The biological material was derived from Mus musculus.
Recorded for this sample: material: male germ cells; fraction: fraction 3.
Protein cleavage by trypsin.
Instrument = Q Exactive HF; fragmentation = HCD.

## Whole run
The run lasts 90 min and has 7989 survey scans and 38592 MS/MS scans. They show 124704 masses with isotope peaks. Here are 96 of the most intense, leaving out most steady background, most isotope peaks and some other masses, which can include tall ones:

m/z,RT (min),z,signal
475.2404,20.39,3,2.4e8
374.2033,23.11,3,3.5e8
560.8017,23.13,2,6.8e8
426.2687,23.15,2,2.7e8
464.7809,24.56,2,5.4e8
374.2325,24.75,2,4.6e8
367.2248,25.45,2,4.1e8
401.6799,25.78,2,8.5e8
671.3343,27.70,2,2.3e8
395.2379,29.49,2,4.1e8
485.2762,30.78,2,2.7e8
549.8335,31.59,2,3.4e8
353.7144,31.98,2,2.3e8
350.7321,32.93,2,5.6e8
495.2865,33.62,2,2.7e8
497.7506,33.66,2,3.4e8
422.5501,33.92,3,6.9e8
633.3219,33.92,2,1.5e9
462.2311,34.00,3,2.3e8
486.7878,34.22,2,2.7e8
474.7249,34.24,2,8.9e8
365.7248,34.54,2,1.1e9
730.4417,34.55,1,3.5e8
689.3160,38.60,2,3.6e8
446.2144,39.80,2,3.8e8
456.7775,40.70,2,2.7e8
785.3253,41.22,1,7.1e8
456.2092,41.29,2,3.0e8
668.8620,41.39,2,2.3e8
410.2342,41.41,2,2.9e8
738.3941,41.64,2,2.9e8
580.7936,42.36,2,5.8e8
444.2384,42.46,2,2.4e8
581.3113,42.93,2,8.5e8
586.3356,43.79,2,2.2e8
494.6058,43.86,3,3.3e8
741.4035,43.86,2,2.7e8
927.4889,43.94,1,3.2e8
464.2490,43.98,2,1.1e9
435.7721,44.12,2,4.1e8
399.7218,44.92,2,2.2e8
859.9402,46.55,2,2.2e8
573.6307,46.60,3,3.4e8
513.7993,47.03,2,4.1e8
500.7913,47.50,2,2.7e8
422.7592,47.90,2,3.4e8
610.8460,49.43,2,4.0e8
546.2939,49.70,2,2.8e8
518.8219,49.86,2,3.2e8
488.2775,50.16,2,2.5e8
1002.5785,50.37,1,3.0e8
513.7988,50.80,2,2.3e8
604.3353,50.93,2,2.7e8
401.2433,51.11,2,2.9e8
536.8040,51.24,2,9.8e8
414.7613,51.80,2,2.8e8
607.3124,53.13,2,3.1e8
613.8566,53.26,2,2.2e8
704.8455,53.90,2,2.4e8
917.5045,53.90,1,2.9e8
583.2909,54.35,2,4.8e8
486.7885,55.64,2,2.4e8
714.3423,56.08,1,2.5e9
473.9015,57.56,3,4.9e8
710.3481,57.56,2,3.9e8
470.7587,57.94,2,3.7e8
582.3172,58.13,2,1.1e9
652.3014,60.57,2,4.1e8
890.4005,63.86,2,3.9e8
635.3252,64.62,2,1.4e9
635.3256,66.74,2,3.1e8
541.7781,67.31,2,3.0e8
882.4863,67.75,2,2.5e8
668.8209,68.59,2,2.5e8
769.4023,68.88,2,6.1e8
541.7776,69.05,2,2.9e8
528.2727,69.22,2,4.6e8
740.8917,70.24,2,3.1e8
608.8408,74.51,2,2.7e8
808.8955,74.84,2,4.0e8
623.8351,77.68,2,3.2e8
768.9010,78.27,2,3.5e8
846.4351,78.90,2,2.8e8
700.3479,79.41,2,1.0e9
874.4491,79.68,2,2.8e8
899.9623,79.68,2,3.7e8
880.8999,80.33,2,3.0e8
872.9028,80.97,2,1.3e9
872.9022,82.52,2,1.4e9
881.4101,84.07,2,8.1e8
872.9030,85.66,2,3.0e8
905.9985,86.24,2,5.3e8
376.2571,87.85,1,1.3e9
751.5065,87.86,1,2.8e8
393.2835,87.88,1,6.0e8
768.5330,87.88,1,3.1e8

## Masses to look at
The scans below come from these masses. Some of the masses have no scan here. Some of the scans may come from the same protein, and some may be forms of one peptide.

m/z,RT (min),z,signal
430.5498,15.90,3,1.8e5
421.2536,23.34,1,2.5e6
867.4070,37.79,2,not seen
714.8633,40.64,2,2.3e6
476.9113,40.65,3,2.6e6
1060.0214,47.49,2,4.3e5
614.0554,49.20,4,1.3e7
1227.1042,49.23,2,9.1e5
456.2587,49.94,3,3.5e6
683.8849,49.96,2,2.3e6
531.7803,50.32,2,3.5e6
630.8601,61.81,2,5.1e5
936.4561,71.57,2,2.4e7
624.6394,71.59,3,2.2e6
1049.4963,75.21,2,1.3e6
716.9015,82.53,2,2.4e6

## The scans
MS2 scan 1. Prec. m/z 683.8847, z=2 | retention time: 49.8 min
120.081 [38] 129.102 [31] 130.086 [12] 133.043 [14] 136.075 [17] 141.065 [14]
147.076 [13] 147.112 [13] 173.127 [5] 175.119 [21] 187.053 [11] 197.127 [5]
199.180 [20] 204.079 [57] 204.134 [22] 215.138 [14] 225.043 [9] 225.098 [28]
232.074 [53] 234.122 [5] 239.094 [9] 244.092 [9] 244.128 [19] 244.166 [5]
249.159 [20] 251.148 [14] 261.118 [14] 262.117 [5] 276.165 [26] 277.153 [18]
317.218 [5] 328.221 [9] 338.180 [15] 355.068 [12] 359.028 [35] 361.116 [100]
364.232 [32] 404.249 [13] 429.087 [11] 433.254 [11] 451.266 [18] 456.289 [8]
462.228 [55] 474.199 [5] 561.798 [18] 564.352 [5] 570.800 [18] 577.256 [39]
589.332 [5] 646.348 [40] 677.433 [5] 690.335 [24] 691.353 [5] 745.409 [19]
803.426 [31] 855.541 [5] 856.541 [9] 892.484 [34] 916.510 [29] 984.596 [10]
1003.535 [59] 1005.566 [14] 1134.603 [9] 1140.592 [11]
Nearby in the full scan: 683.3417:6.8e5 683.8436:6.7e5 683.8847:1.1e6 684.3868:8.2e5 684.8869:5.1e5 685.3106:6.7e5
Candidate: ILHSILLN(+0.98)GETR - confident
Protein: Ubiquitin conjugation factor E4 B (Ube4b, Q9ES00)
Fragment assignments:
1003.54 → y9
462.23 → y4
577.26 → y5
364.23 → b3
803.43 → y7
916.51 → y8
276.17 → y2
690.34 → y6
175.12 → y1
199.18 → a2
570.80 → y10(2+)
451.27 → b4
561.80 → y10-H2O(2+)
338.18 → internal LHS
1140.59 → y10
433.25 → b4-H2O
564.35 → b5
677.43 → b6

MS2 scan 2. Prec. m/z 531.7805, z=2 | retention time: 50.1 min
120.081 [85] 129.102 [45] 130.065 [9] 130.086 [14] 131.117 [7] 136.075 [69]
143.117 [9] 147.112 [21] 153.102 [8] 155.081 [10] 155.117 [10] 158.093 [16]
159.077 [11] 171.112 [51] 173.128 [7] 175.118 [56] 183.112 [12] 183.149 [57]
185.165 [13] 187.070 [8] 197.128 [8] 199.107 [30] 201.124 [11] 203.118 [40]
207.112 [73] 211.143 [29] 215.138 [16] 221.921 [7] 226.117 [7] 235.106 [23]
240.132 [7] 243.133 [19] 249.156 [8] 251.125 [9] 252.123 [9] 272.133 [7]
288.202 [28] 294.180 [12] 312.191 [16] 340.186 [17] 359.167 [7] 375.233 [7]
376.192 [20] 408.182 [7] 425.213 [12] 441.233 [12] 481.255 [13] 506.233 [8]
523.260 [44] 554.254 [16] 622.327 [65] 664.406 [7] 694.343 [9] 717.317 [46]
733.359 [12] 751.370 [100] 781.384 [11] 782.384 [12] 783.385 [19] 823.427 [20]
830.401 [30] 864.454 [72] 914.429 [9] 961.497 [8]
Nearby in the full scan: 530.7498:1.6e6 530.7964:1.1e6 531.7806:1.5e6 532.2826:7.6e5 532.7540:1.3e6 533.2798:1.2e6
Candidate: TPLEVFSNR - confident
Protein: ATPase family AAA domain-containing protein 5 (Atad5, Q4QY64)
Fragment assignments:
751.37 → y6
120.08 → imm. F
207.11 → internal FS-CO
864.45 → y7
622.33 → y5
183.15 → internal PL-CO
175.12 → y1
171.11 → a2
523.26 → y4
199.11 → b2
211.14 → internal PL
235.11 → internal FS
376.19 → y3
243.13 → internal LE
340.19 → internal PLE
215.14 → internal LE-CO
158.09 → y1-NH3
312.19 → b3
481.26 → y8(2+)
294.18 → b3-H2O
441.23 → b4
733.36 → y6-H2O
506.23 → y4-NH3
359.17 → y3-NH3
272.13 → y2-NH3

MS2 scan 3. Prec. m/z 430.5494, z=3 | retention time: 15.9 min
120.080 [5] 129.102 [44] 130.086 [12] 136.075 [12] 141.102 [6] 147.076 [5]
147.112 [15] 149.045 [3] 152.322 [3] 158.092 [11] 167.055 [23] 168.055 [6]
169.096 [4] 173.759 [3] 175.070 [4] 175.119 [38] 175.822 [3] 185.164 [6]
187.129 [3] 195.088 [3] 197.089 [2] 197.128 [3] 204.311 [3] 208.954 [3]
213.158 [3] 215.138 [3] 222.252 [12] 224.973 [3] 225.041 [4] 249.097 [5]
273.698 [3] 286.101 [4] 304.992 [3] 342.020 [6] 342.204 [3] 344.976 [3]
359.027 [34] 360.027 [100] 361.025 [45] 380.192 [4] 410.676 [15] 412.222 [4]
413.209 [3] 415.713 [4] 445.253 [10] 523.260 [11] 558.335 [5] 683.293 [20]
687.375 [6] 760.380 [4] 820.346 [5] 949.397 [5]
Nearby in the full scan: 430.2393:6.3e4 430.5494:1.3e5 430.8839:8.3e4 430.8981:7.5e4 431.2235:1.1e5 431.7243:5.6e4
Candidate: KVIEHC(+57.02)SNFR - confident
Protein: Protein zer-1 homolog (Zer1, Q80ZJ6)
Fragment assignments:
175.12 → y1
683.29 → y5
410.68 → y6(2+)
523.26 → y4
158.09 → y1-NH3
949.40 → y7
120.08 → imm. F
820.35 → y6

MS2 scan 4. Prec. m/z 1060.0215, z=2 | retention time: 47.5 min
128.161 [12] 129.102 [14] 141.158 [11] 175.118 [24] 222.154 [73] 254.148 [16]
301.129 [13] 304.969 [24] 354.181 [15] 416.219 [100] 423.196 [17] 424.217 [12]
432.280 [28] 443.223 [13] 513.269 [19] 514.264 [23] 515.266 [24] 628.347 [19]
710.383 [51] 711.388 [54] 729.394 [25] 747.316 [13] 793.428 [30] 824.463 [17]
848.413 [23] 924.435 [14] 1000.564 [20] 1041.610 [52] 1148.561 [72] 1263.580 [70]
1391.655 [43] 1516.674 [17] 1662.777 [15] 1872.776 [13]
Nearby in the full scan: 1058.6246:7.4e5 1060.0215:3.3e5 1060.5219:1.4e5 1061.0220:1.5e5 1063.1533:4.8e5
Candidate: ASLGQASIQN(+0.98)GKDSLTMPGSR - probable
Protein: Serine/threonine-protein kinase MARK2 (Mark2, Q05512)
Fragment assignments:
416.22 → y4
1148.56 → y11
1263.58 → y12
710.38 → b8-H2O
1391.66 → y13
175.12 → y1
848.41 → y8
254.15 → b3-H2O
1662.78 → y16
924.44 → y18(2+)
443.22 → internal LTMP

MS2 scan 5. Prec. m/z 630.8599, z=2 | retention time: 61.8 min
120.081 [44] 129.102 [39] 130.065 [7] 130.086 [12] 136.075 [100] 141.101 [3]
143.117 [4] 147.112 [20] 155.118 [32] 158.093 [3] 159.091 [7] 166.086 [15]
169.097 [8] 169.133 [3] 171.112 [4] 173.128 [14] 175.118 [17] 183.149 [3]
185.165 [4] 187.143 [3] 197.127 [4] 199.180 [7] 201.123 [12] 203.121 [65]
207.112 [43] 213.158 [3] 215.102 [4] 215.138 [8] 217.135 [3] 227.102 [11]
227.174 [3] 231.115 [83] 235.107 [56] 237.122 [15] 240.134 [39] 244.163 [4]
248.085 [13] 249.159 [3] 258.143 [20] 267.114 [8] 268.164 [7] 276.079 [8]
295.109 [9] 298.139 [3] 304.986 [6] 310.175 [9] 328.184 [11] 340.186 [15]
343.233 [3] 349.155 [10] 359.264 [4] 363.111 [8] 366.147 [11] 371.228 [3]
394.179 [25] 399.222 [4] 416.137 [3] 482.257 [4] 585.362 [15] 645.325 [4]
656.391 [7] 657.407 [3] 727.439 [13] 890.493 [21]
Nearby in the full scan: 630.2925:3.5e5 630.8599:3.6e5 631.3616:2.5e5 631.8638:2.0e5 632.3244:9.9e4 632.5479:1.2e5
Candidate: GSLIYAAPEIVK - confident
Protein: Serine/threonine-protein kinase ULK4 (Ulk4, Q3V129)
Fragment assignments:
136.08 → imm. Y
240.13 → b3-H2O
129.10 → y1-H2O
890.49 → y8
147.11 → y1
258.14 → b3
585.36 → y5
340.19 → internal PEI
727.44 → y7
130.09 → y1-NH3
656.39 → y6
359.26 → y3
371.23 → b4
343.23 → a4
298.14 → internal APE

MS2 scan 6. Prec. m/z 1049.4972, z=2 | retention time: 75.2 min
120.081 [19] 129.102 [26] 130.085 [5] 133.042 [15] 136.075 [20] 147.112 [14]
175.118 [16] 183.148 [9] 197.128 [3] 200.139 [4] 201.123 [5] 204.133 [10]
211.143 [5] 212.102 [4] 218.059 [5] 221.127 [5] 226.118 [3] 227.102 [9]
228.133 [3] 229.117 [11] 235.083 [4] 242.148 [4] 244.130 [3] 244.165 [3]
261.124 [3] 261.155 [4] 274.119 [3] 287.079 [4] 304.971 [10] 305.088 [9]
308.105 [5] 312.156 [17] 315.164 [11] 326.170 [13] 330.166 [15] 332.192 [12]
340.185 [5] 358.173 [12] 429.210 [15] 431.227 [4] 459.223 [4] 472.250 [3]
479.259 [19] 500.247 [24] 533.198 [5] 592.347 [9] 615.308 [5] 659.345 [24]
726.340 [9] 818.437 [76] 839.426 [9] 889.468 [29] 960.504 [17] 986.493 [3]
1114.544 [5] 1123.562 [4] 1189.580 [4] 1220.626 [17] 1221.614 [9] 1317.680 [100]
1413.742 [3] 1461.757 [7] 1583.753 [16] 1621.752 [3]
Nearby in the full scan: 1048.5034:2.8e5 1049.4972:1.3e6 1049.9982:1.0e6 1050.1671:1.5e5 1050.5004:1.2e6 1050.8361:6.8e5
Candidate: LDTFC(+57.02)GSPPYAAPELFQGK - confident
Protein: Serine/threonine-protein kinase MARK2 (Mark2, Q05512) (or a close relative)
Fragment assignments:
1317.68 → y12
818.44 → y7
889.47 → y8
129.10 → y1-H2O
500.25 → internal PPYAA
659.35 → y12(2+)
136.08 → imm. Y
120.08 → imm. F
479.26 → y4
960.50 → y9
1220.63 → y11
312.16 → b3-H2O
429.21 → internal PPYA
133.04 → imm. C(cam)
330.17 → b3
147.11 → y1
332.19 → y3
358.17 → internal PPY
229.12 → b2
315.16 → y3-NH3
204.13 → y2
227.10 → internal PE
592.35 → y5
305.09 → internal C(+57.02)GS
1461.76 → y14
615.31 → internal PELFQ
308.11 → internal FC(+57.02)
201.12 → a2
130.09 → y1-NH3
340.19 → internal PEL
218.06 → internal C(+57.02)G
287.08 → internal C(+57.02)GS-H2O
1123.56 → y10
459.22 → b4-H2O
261.12 → internal PY
1621.75 → y15
472.25 → y9-NH3(2+)

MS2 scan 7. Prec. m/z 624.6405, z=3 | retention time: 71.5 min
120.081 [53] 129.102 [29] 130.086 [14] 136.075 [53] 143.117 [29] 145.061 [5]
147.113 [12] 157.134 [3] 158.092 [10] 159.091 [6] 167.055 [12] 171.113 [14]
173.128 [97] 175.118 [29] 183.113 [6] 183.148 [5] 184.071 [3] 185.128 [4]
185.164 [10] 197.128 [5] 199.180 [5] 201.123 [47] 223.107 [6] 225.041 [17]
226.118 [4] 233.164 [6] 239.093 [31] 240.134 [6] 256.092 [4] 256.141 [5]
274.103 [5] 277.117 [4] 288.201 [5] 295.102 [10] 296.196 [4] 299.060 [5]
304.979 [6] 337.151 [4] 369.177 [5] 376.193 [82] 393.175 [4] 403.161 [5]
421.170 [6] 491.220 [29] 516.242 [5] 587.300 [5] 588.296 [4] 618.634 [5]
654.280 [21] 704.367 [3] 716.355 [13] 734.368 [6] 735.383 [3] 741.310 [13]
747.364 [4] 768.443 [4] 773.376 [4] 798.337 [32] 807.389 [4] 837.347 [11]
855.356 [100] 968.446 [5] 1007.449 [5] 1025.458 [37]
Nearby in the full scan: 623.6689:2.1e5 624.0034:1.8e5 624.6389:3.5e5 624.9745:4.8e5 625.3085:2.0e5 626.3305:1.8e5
Candidate: TVIGSEFIGIGGSYDGSGR - confident
Protein: Dipeptidase 3 (Dpep3, Q9DA79)
Fragment assignments:
855.36 → y9
173.13 → a2
376.19 → y4
120.08 → imm. F
136.08 → imm. Y
201.12 → b2
1025.46 → y11
798.34 → y8
175.12 → y1
143.12 → internal IG-CO
491.22 → y5
654.28 → y6
171.11 → internal IG
716.36 → b7-H2O
741.31 → y7
837.35 → y9-H2O
158.09 → y1-NH3
183.11 → b2-H2O
421.17 → internal GSEF
734.37 → b7
968.45 → y10
587.30 → b6
274.10 → internal GSE
618.63 → precursor-H2O(3+)
1007.45 → y11-H2O
145.06 → internal GS
256.09 → internal GSE-H2O
296.20 → b3-H2O
277.12 → internal EF

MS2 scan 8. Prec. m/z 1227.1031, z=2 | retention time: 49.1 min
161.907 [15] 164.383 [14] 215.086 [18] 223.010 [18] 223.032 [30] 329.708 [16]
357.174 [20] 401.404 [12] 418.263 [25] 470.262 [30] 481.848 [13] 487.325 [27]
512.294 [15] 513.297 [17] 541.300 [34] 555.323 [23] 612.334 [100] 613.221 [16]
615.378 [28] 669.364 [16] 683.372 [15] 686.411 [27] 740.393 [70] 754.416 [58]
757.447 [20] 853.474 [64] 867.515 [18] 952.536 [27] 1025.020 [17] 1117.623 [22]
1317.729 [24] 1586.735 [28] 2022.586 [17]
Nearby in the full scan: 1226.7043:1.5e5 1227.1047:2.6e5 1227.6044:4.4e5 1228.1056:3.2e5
Candidate: MTATGSGENSTVAEHLIAQHSAIK - probable
Protein: COP9 signalosome complex subunit 6 (Cops6, O88545)
Fragment assignments:
754.42 → y7
1586.74 → b16
418.26 → y4
1317.73 → y12
555.32 → y5
867.52 → y8
215.09 → b2-H2O
1025.02 → y20(2+)
683.37 → y6

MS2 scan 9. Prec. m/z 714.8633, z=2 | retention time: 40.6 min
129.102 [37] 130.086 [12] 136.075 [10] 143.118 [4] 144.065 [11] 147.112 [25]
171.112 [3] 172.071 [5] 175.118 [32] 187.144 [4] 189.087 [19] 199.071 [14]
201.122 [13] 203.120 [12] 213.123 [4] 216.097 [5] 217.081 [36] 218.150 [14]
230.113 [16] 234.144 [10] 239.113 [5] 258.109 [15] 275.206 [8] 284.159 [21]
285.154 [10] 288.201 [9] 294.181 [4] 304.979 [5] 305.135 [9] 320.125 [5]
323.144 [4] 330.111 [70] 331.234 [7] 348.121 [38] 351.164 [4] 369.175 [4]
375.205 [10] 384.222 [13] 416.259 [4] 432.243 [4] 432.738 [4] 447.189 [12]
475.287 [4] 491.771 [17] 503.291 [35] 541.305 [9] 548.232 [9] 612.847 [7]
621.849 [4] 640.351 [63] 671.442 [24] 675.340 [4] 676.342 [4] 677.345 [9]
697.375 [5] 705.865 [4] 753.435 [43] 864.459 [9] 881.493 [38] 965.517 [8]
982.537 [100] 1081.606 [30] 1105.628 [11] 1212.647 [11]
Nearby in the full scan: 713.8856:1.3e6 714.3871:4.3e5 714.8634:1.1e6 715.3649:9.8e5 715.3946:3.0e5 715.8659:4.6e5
Candidate: DTMVTQLHSQIR - confident
Protein: Hamartin (Tsc1, Q9EP53)
Fragment assignments:
982.54 → y8
330.11 → b3-H2O
640.35 → y5
753.44 → y6
348.12 → b3
881.49 → y7
217.08 → b2
503.29 → y4
175.12 → y1
1081.61 → y9
189.09 → a2
491.77 → y8(2+)
230.11 → internal TQ
199.07 → b2-H2O
201.12 → internal VT
447.19 → b4
1212.65 → y10
288.20 → y2
541.31 → y9(2+)
864.46 → y7-NH3
548.23 → b5
965.52 → y8-NH3
320.13 → a3
216.10 → internal SQ
432.24 → y7-H2O(2+)
416.26 → y3
705.87 → precursor-H2O(2+)
432.74 → y7-NH3(2+)

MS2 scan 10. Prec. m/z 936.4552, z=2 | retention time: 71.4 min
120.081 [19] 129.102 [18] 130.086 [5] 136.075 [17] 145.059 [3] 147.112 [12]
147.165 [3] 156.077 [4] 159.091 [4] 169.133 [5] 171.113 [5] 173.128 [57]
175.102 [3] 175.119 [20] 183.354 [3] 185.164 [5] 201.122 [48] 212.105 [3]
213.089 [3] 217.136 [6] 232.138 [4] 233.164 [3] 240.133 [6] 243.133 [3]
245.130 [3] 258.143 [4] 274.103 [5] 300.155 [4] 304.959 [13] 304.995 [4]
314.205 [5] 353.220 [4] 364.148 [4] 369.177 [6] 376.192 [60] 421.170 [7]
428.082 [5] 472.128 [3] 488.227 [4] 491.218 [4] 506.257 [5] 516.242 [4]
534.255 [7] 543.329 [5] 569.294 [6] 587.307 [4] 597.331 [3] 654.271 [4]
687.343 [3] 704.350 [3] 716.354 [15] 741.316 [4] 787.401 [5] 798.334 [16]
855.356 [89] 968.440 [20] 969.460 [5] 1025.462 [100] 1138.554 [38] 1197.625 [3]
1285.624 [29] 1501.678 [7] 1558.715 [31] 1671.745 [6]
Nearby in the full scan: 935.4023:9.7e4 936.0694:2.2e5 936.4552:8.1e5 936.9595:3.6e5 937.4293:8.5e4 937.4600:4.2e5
Same neutral mass as scan 7, at another charge and at about the same time. Shared peaks include scan 7's y4, y5, y6, y7, y8, y9, y10 and y11.
Candidate: TVIGSEFIGIGGSYDGSGR - confident
Protein: Dipeptidase 3 (Dpep3, Q9DA79)
Fragment assignments:
1025.46 → y11
855.36 → y9
376.19 → y4
173.13 → a2
201.12 → b2
1138.55 → y12
1558.72 → y16
1285.62 → y13
968.44 → y10
175.12 → y1
120.08 → imm. F
136.08 → imm. Y
798.33 → y8
716.35 → b7-H2O
421.17 → internal GSEF
1501.68 → y15
240.13 → internal IGS-H2O
569.29 → b6-H2O
274.10 → internal GSE
314.21 → b3
171.11 → internal IG
232.14 → y2
587.31 → b6
654.27 → y6
258.14 → internal IGS
353.22 → b4-H2O
364.15 → internal SEF
741.32 → y7
491.22 → y5
145.06 → internal GS

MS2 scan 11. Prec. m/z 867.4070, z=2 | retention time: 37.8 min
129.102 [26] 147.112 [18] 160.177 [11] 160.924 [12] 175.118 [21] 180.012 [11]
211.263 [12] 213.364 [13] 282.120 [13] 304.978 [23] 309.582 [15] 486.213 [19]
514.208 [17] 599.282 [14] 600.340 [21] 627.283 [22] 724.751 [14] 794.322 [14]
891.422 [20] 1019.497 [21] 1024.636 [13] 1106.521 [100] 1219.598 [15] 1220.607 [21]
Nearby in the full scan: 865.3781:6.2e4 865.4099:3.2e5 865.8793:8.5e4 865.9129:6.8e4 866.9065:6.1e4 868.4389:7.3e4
Candidate: MTSGHLSQGALESQMR via the M+1 peak - probable
Protein: Serine/threonine-protein kinase ULK4 (Ulk4, Q3V129)
Fragment assignments:
1106.52 → y10
627.28 → b6
1019.50 → y9
175.12 → y1
1220.61 → y11 isotope
891.42 → y8
486.21 → a5
514.21 → b5
1219.60 → y11
282.12 → internal SGH

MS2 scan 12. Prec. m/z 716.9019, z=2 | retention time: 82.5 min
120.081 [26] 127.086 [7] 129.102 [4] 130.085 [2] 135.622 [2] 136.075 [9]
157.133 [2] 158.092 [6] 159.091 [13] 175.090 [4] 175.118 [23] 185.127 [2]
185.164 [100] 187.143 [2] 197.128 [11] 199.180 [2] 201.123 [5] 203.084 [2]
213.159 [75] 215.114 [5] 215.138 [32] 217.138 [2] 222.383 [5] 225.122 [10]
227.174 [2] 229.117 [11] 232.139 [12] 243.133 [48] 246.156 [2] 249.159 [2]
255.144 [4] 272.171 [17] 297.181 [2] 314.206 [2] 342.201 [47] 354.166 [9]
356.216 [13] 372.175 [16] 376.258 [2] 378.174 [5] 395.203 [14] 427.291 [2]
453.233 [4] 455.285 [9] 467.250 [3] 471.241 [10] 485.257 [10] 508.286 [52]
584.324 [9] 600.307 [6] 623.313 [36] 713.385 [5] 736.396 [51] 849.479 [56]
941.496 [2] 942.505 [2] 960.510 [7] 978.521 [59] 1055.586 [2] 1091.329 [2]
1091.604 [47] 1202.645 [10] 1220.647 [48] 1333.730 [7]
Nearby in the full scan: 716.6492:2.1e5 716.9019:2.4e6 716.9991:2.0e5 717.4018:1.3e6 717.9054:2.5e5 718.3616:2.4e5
Candidate: VLELEILDLYGR - confident
Protein: Hamartin (Tsc1, Q9EP53)
Fragment assignments:
185.16 → a2
213.16 → b2
978.52 → y8
849.48 → y7
508.29 → y4
736.40 → y6
243.13 → internal LE
1220.65 → y10
1091.60 → y9
342.20 → b3
623.31 → y5
215.14 → internal LE-CO
175.12 → y1
372.18 → internal ELE
395.20 → y3
356.22 → internal LEL
232.14 → y2
229.12 → internal LD
485.26 → internal LELE
1202.65 → y10-H2O
471.24 → internal EILD
225.12 → internal LE-H2O
136.08 → imm. Y
584.32 → b5
455.29 → b4
354.17 → internal ELE-H2O
1333.73 → y11
960.51 → y8-H2O
158.09 → y1-NH3
201.12 → internal LD-CO
215.11 → y2-NH3
378.17 → y3-NH3
427.29 → a4
227.17 → internal IL
314.21 → a3
199.18 → internal IL-CO

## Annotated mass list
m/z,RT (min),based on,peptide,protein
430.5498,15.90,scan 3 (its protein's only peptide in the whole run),KVIEHC(+57.02)SNFR,Zer1 (rests on one peptide)
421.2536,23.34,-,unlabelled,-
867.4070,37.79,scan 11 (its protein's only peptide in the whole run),MTSGHLSQGALESQMR via the M+1 peak,Ulk4 (rests on one peptide)
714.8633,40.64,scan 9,DTMVTQLHSQIR,Tsc1
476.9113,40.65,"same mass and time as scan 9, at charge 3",DTMVTQLHSQIR,Tsc1
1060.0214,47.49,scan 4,ASLGQASIQN(+0.98)GKDSLTMPGSR,Mark2
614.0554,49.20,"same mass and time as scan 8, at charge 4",MTATGSGENSTVAEHLIAQHSAIK,Cops6
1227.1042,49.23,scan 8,MTATGSGENSTVAEHLIAQHSAIK,Cops6
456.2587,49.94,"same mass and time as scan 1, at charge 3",ILHSILLN(+0.98)GETR,Ube4b
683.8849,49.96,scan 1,ILHSILLN(+0.98)GETR,Ube4b
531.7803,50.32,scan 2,TPLEVFSNR,Atad5
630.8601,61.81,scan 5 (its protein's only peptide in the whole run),GSLIYAAPEIVK,Ulk4 (rests on one peptide)
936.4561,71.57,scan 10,TVIGSEFIGIGGSYDGSGR,Dpep3
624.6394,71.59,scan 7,TVIGSEFIGIGGSYDGSGR,Dpep3
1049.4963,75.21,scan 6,LDTFC(+57.02)GSPPYAAPELFQGK,Mark2 (or a close relative)
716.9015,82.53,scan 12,VLELEILDLYGR,Tsc1

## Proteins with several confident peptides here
- Scans 4 and 6: 2 peptides of Serine/threonine-protein kinase MARK2 (Mark2, Q05512). These scans cover residues 206-224 and 489-509 of its 776 residues. 1 of the peptides could also come from a close relative.
- Scans 5 and 11: 2 peptides of Serine/threonine-protein kinase ULK4 (Ulk4, Q3V129). These scans cover residues 181-192 and 395-410 of its 1303 residues.
- Scans 9 and 12: 2 peptides of Hamartin (Tsc1, Q9EP53). These scans cover residues 766-777 and 954-965 of its 1161 residues.